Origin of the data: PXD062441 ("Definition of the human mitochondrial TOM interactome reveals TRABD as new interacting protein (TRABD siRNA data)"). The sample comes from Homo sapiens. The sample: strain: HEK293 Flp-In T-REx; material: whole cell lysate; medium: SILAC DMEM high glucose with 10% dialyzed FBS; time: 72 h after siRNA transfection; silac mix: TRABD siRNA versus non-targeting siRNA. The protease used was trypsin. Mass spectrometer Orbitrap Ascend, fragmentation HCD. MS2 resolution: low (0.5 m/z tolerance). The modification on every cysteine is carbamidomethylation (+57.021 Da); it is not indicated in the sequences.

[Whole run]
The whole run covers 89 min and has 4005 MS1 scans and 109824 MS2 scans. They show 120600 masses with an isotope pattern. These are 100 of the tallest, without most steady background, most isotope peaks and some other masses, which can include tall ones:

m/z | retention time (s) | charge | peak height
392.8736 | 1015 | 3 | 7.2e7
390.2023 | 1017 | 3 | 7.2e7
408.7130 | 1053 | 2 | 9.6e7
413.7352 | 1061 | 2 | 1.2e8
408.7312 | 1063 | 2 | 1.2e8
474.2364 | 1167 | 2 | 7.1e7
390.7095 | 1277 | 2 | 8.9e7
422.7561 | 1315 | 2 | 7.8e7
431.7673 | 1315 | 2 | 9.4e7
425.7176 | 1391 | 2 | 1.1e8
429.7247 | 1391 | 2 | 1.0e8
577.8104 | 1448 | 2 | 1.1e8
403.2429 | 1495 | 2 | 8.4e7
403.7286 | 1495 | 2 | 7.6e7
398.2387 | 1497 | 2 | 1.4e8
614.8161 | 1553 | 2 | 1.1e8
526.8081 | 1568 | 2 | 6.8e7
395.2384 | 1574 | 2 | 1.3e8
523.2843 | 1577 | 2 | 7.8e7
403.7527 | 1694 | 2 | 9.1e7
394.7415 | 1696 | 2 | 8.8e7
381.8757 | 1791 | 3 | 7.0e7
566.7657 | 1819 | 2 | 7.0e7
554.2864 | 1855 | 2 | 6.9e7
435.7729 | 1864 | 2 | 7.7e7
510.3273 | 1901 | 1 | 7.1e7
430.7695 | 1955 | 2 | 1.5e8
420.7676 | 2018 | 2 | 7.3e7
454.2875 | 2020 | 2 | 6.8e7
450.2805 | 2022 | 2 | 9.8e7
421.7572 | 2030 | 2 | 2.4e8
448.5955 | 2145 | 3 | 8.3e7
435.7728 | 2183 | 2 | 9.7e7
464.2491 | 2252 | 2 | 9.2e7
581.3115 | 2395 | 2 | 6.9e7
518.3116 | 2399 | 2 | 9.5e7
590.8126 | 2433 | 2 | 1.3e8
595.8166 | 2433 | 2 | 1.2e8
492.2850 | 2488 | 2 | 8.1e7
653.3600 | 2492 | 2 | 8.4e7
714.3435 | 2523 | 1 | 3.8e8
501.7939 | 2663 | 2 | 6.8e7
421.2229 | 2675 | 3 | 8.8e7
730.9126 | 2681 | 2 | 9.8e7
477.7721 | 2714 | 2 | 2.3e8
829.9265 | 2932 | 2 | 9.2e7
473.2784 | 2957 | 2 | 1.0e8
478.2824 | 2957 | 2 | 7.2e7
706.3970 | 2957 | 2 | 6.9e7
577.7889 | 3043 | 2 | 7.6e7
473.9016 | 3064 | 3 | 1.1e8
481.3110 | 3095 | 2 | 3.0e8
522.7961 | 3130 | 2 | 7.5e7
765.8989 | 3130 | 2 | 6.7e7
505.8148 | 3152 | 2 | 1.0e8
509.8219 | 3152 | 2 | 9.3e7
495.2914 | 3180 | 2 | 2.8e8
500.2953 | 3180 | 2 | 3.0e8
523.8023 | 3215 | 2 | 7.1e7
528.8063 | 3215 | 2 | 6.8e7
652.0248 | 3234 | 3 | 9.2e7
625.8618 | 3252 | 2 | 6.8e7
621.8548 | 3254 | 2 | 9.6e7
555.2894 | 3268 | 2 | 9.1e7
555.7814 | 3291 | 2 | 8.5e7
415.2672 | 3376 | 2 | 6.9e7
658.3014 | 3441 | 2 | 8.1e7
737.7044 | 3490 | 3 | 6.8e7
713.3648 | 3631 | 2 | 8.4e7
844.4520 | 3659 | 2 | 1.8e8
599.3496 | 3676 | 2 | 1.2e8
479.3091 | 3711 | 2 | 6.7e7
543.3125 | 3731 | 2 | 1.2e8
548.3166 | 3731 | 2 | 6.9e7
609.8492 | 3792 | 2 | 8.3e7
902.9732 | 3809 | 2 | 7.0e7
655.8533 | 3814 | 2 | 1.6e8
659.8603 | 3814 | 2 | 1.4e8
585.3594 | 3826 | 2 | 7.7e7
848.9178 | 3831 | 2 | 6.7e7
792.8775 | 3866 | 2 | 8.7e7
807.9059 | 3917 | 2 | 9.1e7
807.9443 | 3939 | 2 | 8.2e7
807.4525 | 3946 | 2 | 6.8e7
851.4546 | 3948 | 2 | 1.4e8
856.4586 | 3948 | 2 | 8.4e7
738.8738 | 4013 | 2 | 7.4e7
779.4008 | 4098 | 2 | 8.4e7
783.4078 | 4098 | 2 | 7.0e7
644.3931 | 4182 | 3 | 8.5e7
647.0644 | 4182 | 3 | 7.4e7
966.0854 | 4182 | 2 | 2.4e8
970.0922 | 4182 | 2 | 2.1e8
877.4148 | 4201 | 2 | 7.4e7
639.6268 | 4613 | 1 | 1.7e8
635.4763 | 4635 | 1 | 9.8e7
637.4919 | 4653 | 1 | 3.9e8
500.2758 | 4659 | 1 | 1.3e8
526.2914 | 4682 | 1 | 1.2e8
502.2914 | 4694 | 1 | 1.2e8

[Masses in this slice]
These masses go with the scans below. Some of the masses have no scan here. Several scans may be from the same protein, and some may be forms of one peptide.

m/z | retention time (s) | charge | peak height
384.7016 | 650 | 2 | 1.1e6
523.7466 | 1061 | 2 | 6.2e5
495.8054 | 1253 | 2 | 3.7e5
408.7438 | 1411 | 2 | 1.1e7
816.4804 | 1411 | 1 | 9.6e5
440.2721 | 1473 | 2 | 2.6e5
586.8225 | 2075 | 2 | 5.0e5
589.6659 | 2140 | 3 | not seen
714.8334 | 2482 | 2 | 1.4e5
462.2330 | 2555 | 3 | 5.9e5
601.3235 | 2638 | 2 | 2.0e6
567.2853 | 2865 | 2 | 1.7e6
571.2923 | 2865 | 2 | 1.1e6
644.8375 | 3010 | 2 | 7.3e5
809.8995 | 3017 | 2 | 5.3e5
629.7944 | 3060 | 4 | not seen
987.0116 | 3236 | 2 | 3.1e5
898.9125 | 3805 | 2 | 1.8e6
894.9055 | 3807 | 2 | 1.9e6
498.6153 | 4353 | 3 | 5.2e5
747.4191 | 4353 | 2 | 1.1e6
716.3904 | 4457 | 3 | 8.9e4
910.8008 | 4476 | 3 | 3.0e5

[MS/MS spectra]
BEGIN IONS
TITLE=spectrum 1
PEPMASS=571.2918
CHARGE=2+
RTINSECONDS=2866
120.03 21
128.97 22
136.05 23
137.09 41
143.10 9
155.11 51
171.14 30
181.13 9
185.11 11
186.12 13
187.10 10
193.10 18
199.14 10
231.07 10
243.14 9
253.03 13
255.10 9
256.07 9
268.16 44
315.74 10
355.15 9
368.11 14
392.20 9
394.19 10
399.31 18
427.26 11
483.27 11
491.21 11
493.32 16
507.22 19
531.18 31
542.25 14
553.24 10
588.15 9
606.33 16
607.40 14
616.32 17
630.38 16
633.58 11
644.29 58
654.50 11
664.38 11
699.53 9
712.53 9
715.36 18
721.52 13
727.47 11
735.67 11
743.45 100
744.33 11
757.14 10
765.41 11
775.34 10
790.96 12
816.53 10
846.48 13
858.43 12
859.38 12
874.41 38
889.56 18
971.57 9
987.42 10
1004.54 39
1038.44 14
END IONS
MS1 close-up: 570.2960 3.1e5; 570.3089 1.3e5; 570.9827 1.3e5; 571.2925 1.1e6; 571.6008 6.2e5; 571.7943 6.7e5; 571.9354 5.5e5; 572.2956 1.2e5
Call: HDDYLVMLK(+8) [99%]
Protein: RNA transcription, translation and transport factor protein (RTRAF, Q9Y224)
Explained peaks: imm Y 136.05; y1-H2O 137.09; y1 155.11; b2 253.03; y2 268.16; b3 368.11; y3 399.31; b4 531.18; a5 616.32; b5 644.29; a6 715.36; b6 743.45; b6 isotope 744.33; b7 874.41; y7 889.56; b8 987.42; y8 1004.54

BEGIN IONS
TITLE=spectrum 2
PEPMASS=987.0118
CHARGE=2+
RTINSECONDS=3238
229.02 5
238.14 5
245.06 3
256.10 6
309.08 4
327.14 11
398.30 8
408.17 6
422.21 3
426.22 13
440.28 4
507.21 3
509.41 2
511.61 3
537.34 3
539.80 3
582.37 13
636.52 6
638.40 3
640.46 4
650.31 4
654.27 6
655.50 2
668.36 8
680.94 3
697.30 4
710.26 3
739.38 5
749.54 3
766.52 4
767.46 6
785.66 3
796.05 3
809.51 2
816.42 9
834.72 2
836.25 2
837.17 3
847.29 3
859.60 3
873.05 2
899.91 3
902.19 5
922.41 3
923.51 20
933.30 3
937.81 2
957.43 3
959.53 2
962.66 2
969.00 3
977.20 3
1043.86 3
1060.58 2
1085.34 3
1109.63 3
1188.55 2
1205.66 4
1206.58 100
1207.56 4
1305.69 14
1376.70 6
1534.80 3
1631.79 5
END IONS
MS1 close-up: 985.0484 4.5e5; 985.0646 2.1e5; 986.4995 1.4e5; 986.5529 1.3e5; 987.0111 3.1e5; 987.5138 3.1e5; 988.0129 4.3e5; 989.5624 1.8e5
Call: VELPGTAVPSVPEDAAPASR(+10) [99%]
Protein: Solute carrier family 12 member 2 (SLC12A2, P55011)
Explained peaks: b2 229.02; y4 440.28; y6 582.37; a7 640.46; b7-H2O 650.31; b7 668.36; y7 697.30; b8-H2O 749.54; b8 767.46; y17^2+ 816.42; y18^2+ 873.05; y9 923.51; y11 1109.63; y12-H2O 1188.55; y12 1206.58; y12 isotope 1207.56; y13 1305.69; y14 1376.70; y16 1534.80; y17 1631.79

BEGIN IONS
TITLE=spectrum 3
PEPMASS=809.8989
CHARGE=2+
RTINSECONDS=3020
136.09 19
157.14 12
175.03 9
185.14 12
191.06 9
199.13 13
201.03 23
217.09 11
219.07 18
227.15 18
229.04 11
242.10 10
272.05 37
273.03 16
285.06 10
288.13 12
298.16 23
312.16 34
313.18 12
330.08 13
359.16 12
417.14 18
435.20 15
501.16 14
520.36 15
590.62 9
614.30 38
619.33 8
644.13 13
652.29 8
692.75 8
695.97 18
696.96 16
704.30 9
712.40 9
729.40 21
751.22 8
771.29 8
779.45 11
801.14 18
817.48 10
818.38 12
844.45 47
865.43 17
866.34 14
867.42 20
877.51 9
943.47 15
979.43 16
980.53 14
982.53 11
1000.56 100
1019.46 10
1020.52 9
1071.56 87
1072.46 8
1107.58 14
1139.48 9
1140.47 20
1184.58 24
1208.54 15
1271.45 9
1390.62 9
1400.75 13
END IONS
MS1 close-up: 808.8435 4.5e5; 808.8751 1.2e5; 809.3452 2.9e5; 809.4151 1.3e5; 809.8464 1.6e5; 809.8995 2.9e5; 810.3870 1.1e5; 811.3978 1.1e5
Call: FASEIAGVDDLGTTGR(+10) [99%]
Protein: NADH-ubiquinone oxidoreductase 75 kDa subunit, mitochondrial (NDUFS1, P28331)
Explained peaks: y1 185.14; a2 191.06; b2-H2O 201.03; b2 219.07; y2 242.10; b3-H2O 288.13; b4-H2O 417.14; b4 435.20; y5 or y10^2+ 501.16; a5 520.36; y6 614.30; b6 619.33; y7-NH3 712.40; y7 729.40; prec-H2O^2+ 801.14; y8 844.45; y9 943.47; y10-H2O 982.53; y10 1000.56; y11 1071.56; y11 isotope 1072.46; y12 1184.58; y14 1400.75

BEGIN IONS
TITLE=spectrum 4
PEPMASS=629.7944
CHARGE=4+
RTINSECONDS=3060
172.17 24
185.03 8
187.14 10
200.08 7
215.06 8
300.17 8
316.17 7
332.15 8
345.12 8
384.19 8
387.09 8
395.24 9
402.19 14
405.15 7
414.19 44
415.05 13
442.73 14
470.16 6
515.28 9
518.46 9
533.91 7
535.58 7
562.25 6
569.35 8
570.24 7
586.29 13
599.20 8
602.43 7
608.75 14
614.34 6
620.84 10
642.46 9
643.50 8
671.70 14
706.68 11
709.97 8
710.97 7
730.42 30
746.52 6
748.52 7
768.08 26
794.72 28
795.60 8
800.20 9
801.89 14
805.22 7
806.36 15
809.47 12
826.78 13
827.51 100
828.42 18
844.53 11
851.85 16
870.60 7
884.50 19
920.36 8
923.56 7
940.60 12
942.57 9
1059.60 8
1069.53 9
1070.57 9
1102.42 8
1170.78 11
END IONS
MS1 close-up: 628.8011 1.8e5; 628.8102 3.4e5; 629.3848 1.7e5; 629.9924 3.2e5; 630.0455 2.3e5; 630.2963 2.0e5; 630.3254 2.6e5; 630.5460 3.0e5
Call: LTALDYHNPAGFNCK(+8)DETEFR(+10) [99%]
Protein: RNA transcription, translation and transport factor protein (RTRAF, Q9Y224)
Explained peaks: y1 185.03; a2 187.14; b2 215.06; y2 332.15; y4 562.25; y9^2+ 608.75; y12^2+ 746.52; y19^3+ 768.08; y13^2+ 794.72; y20^3+ 801.89; y6 806.36; y14^2+ 851.85; y15^2+ 920.36; y7 942.57; y17^2+ 1059.60; y8 1102.42

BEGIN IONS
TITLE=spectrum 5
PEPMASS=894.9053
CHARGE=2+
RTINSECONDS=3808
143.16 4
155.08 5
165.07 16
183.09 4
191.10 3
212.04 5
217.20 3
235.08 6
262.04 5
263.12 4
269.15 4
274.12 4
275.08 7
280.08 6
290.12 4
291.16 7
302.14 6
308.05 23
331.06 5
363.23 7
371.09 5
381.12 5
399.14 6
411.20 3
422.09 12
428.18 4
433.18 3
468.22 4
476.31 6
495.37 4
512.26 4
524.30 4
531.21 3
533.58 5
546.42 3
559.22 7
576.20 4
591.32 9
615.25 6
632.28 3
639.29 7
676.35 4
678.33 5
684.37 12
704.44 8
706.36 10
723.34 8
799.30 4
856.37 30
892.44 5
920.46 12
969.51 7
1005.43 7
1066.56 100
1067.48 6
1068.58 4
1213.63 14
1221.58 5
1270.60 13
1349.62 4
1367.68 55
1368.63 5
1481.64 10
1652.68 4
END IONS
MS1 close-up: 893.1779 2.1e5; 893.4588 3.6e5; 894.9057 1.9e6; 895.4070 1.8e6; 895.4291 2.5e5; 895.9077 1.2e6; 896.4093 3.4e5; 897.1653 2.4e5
Call: FCNPGFPIGCYITDK [99%]
Protein: Transmembrane 9 superfamily member 2 (TM9SF2, Q99805)
Explained peaks: y2 262.04; a2 280.08; b2-H2O 290.12; b2 308.05; y3 363.23; b3 422.09; y4 476.31; b5-NH3 559.22; b5 576.20; y5 639.29; y12^2+ 684.37; b6-NH3 706.36; b6 723.34; y6 799.30; y7 856.37; y8 969.51; y9 1066.56; y9 isotope 1067.48; y10 1213.63; y11 1270.60; y12-H2O 1349.62; y12 1367.68; y12 isotope 1368.63; y13 1481.64

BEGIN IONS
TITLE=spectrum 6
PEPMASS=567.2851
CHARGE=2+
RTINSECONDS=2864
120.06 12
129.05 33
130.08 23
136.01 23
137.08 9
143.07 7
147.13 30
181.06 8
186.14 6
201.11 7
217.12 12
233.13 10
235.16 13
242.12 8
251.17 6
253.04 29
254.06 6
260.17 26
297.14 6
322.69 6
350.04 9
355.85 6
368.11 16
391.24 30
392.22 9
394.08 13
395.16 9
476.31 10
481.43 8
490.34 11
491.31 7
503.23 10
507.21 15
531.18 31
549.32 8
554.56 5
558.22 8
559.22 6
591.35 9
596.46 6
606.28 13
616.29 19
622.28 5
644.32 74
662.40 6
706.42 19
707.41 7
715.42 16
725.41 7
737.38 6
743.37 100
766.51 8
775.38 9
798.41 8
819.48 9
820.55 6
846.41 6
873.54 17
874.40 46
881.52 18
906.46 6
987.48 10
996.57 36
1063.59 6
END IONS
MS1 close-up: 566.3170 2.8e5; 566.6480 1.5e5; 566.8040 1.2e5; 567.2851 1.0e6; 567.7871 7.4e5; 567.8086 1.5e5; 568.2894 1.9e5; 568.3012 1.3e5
Relative to scan 1, the neutral mass is about 8.01 Da lighter. Recurring here: that scan's b2, b3, b4, b5, b6, b7 and b8. Moved by the same mass: that scan's y1 to 147.13, y2 to 260.17, y3 to 391.24, y7 to 881.52, y8 to 996.57.
Call: HDDYLVMLK [99%]
Protein: RNA transcription, translation and transport factor protein (RTRAF, Q9Y224)
Explained peaks: y1-H2O 129.05; imm Y 136.01; y1 147.13; b2-H2O 235.16; y2-H2O 242.12; b2 253.04; y2 260.17; b5^2+ 322.69; b3-H2O 350.04; b3 368.11; y3 391.24; y3 isotope 392.22; y4 490.34; a4 503.23; b4 531.18; prec-H2O^2+ 558.22; a5 616.29; b5 644.32; b6-H2O 725.41; b6 743.37; y6 766.51; a7 846.41; b7 874.40; y7 881.52; b8 987.48; y8 996.57

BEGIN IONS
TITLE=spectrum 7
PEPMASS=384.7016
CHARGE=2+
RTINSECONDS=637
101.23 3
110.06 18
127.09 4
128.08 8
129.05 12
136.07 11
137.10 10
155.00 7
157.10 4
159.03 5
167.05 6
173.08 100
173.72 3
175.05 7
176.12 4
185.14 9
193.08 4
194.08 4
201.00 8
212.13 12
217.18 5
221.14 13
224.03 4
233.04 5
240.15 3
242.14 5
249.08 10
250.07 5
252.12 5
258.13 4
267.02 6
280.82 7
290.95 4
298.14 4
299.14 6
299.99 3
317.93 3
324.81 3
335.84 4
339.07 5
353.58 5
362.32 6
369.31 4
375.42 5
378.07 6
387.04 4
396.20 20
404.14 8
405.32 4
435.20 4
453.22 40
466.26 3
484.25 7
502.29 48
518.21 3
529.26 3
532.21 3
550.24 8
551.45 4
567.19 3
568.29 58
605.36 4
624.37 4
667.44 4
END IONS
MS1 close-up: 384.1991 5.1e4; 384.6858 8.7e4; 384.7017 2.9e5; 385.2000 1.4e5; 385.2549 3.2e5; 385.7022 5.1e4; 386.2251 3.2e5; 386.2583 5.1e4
Call: TVDGPSGK(+8) [99%]
Protein: Glyceraldehyde-3-phosphate dehydrogenase (GAPDH, P04406)
Explained peaks: y1 155.00; a2 173.08; y2-H2O 194.08; b2 201.00; y2 212.13; b3-H2O 298.14; y3 299.14; y4 396.20; y5-H2O 435.20; y5 453.22; y6-H2O 550.24; y6 568.29

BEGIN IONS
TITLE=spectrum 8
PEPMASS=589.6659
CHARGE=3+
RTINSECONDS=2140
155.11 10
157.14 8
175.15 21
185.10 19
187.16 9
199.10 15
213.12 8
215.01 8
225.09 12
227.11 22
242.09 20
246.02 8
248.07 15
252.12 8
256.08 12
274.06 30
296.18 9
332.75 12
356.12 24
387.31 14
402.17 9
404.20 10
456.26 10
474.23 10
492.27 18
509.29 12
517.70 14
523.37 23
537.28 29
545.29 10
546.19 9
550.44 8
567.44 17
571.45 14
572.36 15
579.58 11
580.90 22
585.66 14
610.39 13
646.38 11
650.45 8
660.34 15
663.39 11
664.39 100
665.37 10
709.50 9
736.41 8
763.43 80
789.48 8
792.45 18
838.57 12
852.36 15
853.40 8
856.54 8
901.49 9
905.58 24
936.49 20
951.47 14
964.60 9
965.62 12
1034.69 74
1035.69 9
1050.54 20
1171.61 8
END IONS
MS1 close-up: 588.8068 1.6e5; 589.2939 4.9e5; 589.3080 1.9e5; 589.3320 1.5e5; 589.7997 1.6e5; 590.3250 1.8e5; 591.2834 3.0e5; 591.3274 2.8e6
Call: IQPEEK(+8)PVEVSPAVTK(+8) [99%]
Protein: Spartin (SPART, Q8N0X7)
Explained peaks: y1 155.11; b2-NH3 225.09; b2 242.09; y2 256.08; y10^2+ 517.70; y5 523.37; b10^2+ 579.58; y6 610.39; y12^2+ 650.45; y7 709.50; y14^2+ 763.43; y8 838.57; y10 1034.69; y10 isotope 1035.69

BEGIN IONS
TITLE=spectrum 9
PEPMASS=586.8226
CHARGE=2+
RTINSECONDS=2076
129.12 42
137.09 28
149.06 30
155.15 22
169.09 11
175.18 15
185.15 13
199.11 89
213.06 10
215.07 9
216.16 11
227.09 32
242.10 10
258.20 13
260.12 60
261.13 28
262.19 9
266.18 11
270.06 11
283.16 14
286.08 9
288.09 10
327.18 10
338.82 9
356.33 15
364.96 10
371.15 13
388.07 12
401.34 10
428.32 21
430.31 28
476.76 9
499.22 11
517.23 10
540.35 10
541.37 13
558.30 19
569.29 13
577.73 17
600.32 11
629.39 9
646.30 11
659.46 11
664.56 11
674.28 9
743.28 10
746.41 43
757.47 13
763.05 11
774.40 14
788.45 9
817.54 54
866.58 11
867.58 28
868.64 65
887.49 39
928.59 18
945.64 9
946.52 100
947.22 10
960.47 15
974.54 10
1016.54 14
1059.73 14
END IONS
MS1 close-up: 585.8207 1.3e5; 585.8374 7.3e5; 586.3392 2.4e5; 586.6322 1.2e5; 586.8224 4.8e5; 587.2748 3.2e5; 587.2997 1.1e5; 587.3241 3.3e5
Call: LLEASTQFQK(+8) [99%]
Protein: Solute carrier family 12 member 2 (SLC12A2, P55011)
Explained peaks: y1-H2O 137.09; y1 155.15; a2 199.11; b2 227.09; y2-NH3 266.18; y2 283.16; b3 356.33; y3 430.31; y4-H2O 540.35; y4 558.30; prec-H2O^2+ 577.73; y5 659.46; y6 746.41; y7 817.54; y8 946.52

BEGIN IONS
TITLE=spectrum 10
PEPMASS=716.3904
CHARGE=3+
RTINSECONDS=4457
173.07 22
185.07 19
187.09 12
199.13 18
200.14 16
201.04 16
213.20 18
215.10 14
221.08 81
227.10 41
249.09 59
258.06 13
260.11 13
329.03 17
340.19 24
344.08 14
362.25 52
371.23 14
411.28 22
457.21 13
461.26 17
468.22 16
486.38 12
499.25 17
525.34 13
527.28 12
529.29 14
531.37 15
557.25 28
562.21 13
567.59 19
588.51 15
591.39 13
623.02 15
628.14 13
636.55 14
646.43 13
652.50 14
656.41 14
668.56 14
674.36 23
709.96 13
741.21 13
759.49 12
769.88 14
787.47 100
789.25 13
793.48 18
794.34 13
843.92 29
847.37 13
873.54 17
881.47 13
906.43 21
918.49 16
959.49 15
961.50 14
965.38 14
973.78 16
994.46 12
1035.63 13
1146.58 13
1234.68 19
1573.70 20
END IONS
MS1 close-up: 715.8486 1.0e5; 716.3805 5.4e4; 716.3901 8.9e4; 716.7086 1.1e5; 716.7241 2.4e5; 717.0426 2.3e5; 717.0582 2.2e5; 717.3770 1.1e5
Call: TFLVIPELAQELHVWTDK(+8) [99%]
Protein: Cytosolic purine 5'-nucleotidase (NT5C2, P49902)
Explained peaks: a2 221.08; b2 249.09; b3-H2O 344.08; b3 362.25; y3 371.23; b4 461.26; y4 557.25; y5 656.41; y11^2+ 674.36; y13^2+ 787.47; y6 793.48; y14^2+ 843.92; y7 906.43; y8 1035.63; y10 1234.68; y13 1573.70

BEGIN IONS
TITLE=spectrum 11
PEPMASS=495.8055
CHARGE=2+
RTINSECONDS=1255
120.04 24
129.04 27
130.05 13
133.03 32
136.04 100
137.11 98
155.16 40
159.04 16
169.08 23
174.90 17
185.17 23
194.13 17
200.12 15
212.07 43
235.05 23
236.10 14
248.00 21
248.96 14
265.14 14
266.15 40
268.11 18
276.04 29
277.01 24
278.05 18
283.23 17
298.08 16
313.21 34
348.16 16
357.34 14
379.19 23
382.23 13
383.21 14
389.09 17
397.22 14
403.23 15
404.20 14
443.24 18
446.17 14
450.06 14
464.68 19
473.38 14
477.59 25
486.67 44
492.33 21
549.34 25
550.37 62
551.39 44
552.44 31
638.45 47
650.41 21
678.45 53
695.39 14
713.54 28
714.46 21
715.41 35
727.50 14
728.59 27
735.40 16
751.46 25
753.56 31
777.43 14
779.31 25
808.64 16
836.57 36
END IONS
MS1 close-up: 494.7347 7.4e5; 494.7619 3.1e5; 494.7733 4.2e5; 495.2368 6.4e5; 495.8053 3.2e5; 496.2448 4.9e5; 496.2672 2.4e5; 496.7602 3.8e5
Call: R(+10)VLLGETGK(+8) [99%]
Protein: Small ribosomal subunit protein uS17 (RPS11, P62280)
Explained peaks: y1 155.16; y2-H2O 194.13; y2 212.07; b2 266.15; y3 313.21; b3 379.19; prec-H2O^2+ 486.67; b4 492.33; b5 549.34; b6 678.45; b8 836.57

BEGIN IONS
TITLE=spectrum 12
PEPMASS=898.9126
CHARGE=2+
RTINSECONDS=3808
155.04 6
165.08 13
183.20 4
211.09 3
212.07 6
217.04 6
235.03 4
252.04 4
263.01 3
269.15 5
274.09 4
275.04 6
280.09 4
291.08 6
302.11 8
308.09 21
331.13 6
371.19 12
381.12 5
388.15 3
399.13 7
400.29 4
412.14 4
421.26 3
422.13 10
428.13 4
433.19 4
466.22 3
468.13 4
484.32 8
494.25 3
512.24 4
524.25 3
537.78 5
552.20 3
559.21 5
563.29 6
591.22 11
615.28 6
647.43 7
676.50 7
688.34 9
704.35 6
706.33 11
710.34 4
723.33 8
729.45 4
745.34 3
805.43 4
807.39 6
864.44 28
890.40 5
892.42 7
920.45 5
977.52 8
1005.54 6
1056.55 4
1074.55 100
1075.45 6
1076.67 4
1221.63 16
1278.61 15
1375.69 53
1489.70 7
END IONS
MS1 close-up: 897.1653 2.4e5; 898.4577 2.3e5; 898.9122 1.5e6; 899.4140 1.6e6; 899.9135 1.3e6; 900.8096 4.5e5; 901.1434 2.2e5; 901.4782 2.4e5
Against scan 5, this peptide measures about 8.01 Da heavier. Shared peaks include scan 5's b2, b3 and b6. Moved by the same mass: scan 5's y3 to 371.19, y4 to 484.32, y5 to 647.43, y6 to 807.39, y7 to 864.44.
Call: FCNPGFPIGCYITDK(+8) [99%]
Protein: Transmembrane 9 superfamily member 2 (TM9SF2, Q99805)
Explained peaks: y1 155.04; a2 280.09; b2-NH3 291.08; b2 308.09; y3 371.19; b3 422.13; y4-H2O 466.22; y4 484.32; y9^2+ 537.78; b5-NH3 559.21; y5 647.43; y12^2+ 688.34; b6-NH3 706.33; b6 723.33; y13^2+ 745.34; y6 807.39; y7 864.44; y8 977.52; y9-H2O 1056.55; y9 1074.55; y9 isotope 1075.45; y10 1221.63; y11 1278.61; y12 1375.69; y13 1489.70

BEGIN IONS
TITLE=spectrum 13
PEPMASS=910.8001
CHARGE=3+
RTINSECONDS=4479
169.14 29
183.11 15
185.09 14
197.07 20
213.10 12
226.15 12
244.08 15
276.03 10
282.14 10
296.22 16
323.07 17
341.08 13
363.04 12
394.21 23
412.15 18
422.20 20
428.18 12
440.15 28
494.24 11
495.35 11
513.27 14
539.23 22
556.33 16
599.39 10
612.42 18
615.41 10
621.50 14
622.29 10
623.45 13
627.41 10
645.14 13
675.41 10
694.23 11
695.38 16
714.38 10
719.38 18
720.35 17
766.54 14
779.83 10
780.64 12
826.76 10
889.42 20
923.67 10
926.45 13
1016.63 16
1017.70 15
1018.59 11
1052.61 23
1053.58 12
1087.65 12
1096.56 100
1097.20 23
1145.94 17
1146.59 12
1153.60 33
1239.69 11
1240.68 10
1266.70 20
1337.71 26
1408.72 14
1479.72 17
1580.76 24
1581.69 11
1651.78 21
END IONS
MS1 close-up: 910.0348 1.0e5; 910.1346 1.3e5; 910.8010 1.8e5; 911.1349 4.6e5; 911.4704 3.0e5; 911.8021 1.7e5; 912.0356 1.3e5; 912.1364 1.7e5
Call: ENPVVPIGCLATAAALTYGLYSFHR(+10) [99%]
Protein: HIG1 domain family member 2A, mitochondrial (HIGD2A, Q9BW72)
Explained peaks: y1 185.09; b2 244.08; b3-H2O 323.07; b3 341.08; b4-H2O 422.20; b4 440.15; y13^3+ 494.24; b5 539.23; y4 556.33; y5 719.38; b16-H2O^2+ 780.64; y15^2+ 826.76; y7 889.42; y8 1052.61; y8 isotope 1053.58; y20^2+ 1096.56; y21^2+ 1146.59; y9 1153.60; y10 1266.70; y11 1337.71; y12 1408.72; y13 1479.72; y14 1580.76; y14 isotope 1581.69; y15 1651.78

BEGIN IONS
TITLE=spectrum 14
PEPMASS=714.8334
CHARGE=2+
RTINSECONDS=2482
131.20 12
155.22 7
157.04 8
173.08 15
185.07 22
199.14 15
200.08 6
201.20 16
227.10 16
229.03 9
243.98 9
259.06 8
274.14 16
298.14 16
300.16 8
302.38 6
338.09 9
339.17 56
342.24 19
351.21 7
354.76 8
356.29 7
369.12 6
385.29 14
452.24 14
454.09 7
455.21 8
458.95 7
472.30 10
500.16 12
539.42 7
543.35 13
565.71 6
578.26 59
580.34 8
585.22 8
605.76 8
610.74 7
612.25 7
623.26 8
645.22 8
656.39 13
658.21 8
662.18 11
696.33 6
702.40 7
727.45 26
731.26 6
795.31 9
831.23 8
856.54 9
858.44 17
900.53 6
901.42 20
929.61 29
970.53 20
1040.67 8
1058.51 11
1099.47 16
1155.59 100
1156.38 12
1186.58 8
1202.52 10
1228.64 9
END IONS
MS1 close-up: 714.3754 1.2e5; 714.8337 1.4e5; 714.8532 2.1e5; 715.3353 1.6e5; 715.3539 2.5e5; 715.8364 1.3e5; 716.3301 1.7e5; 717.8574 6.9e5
Call: AEEENEFQIPGR(+10) [99%]
Protein: Spartin (SPART, Q8N0X7)
Explained peaks: a2 173.08; y1 185.07; b2 201.20; y3 339.17; y4 452.24; y5 580.34; b6 702.40; y6 727.45; b7-H2O 831.23; y7 856.54; y8 970.53; y9 1099.47; y10 1228.64

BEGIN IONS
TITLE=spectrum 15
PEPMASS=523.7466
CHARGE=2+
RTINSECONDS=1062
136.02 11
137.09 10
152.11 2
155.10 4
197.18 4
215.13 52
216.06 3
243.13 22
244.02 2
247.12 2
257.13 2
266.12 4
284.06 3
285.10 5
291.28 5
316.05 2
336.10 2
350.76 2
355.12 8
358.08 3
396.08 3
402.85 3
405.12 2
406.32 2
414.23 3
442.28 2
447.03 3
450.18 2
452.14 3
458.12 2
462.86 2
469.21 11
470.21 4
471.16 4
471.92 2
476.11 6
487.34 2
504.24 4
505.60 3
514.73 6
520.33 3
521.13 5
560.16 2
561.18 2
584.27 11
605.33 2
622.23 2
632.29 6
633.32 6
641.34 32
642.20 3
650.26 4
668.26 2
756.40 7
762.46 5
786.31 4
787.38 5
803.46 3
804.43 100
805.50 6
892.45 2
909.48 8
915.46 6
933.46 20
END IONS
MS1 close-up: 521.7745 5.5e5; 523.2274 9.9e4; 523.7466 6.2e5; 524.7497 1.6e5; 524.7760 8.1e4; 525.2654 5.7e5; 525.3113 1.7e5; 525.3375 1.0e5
Call: LEYGDNAEK(+8) [99%]
Protein: RNA transcription, translation and transport factor protein (RTRAF, Q9Y224)
Explained peaks: imm Y 136.02; y1 155.10; a2 215.13; b2 243.13; y2-H2O 266.12; y3 355.12; y4 469.21; y4 isotope 470.21; prec-H2O^2+ 514.73; y5 584.27; y6 641.34; y6 isotope 642.20; y7-H2O 786.31; y7-NH3 787.38; y7 804.43; y7 isotope 805.50; b8 892.45; y8-H2O 915.46; y8 933.46

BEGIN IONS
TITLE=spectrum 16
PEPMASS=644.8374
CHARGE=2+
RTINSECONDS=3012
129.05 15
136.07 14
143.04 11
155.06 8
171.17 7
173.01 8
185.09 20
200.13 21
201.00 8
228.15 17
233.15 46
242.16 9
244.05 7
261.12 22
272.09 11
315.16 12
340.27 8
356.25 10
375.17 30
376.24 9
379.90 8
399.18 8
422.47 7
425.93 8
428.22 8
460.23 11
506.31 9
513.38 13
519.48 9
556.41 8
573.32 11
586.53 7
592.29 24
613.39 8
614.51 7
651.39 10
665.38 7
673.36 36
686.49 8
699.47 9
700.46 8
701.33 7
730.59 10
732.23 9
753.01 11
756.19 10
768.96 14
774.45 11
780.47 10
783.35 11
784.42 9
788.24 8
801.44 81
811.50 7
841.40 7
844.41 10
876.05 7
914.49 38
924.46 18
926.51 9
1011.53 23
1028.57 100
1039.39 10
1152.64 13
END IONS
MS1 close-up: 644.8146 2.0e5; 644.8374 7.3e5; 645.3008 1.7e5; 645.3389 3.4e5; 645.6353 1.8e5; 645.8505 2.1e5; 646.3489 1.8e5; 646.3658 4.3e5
Call: FLNIQCQLSR(+10) [99%]
Protein: 3'-5' exoribonuclease 1 (ERI1, Q8IV48)
Explained peaks: y1 185.09; a2 233.15; b2 261.12; y2 272.09; b3 375.17; b3 isotope 376.24; a4 460.23; y4 513.38; y5 673.36; y6-H2O 783.35; y6 801.44; y7 914.49; y8-NH3 1011.53; y8 1028.57

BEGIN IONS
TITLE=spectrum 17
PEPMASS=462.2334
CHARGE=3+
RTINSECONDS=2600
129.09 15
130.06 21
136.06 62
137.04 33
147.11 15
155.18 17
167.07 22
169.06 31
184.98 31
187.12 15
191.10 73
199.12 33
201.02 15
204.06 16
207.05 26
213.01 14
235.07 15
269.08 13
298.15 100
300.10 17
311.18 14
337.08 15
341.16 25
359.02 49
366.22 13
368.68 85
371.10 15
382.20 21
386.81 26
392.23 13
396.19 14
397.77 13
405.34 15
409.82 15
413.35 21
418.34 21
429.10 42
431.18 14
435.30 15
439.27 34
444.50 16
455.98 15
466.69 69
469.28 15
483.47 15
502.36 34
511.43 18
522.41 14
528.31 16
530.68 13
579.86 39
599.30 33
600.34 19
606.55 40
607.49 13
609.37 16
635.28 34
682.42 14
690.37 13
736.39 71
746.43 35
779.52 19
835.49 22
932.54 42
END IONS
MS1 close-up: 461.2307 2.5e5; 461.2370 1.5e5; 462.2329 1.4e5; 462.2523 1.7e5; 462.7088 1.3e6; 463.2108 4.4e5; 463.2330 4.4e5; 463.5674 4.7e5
Call: AFYAPVHADDLR(+10) [99%]
Protein: Solute carrier family 12 member 2 (SLC12A2, P55011)
Explained peaks: imm Y 136.06; y1-H2O 167.07; y1 184.98; a2 191.10; b2-H2O 201.02; y2 298.15; y6^2+ 368.68; b3 382.20; y3-NH3 396.19; y3 413.35; y7^2+ 418.34; b8^2+ 429.10; b4-H2O 435.30; y8^2+ 466.69; y9^2+ 502.36; y4 528.31; y5 599.30; y6 736.39; y7 835.49; y8 932.54

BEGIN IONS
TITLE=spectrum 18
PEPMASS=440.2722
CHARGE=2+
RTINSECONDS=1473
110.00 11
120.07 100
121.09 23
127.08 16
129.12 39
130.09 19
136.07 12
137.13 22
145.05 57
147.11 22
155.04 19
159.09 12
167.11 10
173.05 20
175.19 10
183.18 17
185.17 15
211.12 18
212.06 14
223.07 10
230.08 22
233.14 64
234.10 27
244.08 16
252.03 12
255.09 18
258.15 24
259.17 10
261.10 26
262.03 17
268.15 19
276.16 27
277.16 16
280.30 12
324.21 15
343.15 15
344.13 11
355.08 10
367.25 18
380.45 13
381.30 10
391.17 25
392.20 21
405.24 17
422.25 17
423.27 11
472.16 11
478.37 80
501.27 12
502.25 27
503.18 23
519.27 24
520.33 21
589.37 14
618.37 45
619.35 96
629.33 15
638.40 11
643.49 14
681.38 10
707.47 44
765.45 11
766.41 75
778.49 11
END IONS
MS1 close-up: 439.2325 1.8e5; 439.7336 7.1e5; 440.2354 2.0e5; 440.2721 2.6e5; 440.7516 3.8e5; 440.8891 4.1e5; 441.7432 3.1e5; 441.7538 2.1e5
Call: TATQPLLK(+8) [85%]
Protein: Solute carrier family 12 member 2 (SLC12A2, P55011)
Explained peaks: y1-H2O 137.13; a2 145.05; y1 or b2-H2O 155.04; b2 173.05; y2 268.15; y4 478.37; y6 707.47; y7 778.49

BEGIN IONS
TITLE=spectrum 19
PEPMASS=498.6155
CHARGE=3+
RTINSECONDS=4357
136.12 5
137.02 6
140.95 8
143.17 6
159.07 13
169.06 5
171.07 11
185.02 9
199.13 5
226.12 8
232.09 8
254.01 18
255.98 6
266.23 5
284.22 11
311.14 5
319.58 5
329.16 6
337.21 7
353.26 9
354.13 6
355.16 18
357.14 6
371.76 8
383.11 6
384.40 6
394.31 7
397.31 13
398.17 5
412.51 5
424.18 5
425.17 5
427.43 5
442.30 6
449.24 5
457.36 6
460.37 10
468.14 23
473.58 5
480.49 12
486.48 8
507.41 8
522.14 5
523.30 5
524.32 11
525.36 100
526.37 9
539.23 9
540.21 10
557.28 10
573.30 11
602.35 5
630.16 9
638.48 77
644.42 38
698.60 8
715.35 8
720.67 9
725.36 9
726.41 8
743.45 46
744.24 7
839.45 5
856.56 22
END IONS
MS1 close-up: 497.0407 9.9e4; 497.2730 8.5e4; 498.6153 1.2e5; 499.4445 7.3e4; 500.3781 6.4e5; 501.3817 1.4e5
Call: QEAIDWLLGLAVR(+10) [99%]
Protein: RNA transcription, translation and transport factor protein (RTRAF, Q9Y224)
Explained peaks: imm W 159.07; y1 185.02; y2-H2O 266.23; y2 284.22; b3 329.16; y3-H2O 337.21; y3 355.16; b4 442.30; y4 468.14; y5-H2O 507.41; y5 525.36; y5 isotope 526.37; b5-H2O 539.23; b5-NH3 540.21; b5 557.28; y6 638.48; b6-H2O 725.36; b6 743.45; b7 856.56

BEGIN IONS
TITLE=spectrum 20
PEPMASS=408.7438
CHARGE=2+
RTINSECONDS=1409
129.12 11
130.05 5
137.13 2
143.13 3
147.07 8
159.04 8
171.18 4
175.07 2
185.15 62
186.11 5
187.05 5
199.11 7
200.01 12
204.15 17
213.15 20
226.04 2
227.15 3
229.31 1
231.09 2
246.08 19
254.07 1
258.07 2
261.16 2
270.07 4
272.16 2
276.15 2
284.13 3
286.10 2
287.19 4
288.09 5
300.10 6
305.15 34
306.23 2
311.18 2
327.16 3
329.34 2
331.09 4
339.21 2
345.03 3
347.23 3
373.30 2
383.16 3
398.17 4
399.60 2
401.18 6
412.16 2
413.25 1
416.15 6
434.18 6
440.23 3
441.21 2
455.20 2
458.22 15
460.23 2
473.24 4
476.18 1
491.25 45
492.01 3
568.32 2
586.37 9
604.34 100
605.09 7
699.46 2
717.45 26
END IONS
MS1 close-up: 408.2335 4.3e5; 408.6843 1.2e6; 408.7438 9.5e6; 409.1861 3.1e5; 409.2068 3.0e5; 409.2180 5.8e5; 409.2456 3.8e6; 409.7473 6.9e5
Call: VLLGETGK [99%]
Protein: Small ribosomal subunit protein uS17 (RPS11, P62280)
Explained peaks: y1-H2O 129.12; y1 147.07; a2 185.15; y2 204.15; b2 213.15; y5^2+ 246.08; y3-H2O 287.19; y3 305.15; y4-H2O 416.15; y4 434.18; y5-H2O 473.24; y5 491.25; y6-H2O 586.37; y6 604.34; y7 717.45

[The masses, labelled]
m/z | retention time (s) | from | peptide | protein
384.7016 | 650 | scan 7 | TVDGPSGK(+8) | GAPDH
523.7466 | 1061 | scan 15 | LEYGDNAEK(+8) | RTRAF
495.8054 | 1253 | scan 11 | R(+10)VLLGETGK(+8) | RPS11
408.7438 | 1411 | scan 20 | VLLGETGK | RPS11
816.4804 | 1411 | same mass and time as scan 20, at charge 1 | VLLGETGK | RPS11
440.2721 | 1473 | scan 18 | TATQPLLK(+8) | SLC12A2
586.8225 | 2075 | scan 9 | LLEASTQFQK(+8) | SLC12A2
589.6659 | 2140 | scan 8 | IQPEEK(+8)PVEVSPAVTK(+8) | SPART
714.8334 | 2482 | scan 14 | AEEENEFQIPGR(+10) | SPART
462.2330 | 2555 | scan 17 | AFYAPVHADDLR(+10) | SLC12A2
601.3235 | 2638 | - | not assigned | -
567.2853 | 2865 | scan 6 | HDDYLVMLK | RTRAF
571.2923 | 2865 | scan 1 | HDDYLVMLK(+8) | RTRAF
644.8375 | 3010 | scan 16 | FLNIQCQLSR(+10) | ERI1
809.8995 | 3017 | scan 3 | FASEIAGVDDLGTTGR(+10) | NDUFS1
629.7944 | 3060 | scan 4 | LTALDYHNPAGFNCK(+8)DETEFR(+10) | RTRAF
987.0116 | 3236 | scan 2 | VELPGTAVPSVPEDAAPASR(+10) | SLC12A2
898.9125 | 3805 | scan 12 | FCNPGFPIGCYITDK(+8) | TM9SF2
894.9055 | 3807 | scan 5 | FCNPGFPIGCYITDK | TM9SF2
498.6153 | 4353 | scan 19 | QEAIDWLLGLAVR(+10) | RTRAF
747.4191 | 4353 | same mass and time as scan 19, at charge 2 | QEAIDWLLGLAVR(+10) | RTRAF
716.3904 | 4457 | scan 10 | TFLVIPELAQELHVWTDK(+8) | NT5C2
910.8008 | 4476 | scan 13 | ENPVVPIGCLATAAALTYGLYSFHR(+10) | HIGD2A

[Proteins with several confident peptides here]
- Scans 1, 4, 6, 15 and 19: 4 peptides of RNA transcription, translation and transport factor protein (RTRAF, Q9Y224). These scans cover residues 6-26, 77-98 and 146-154 of its 244 residues.
- Scans 2, 9, 17 and 18: 4 peptides of Solute carrier family 12 member 2 (SLC12A2, P55011). These scans cover residues 32-51, 853-864, 984-991 and 1008-1017 of its 1212 residues.
- Scans 8 and 14: 2 peptides of Spartin (SPART, Q8N0X7). These scans cover residues 342-353 and 460-475 of its 666 residues.
- Scans 11 and 20: 2 peptides of Small ribosomal subunit protein uS17 (RPS11, P62280). These scans cover residues 22-30 of its 158 residues.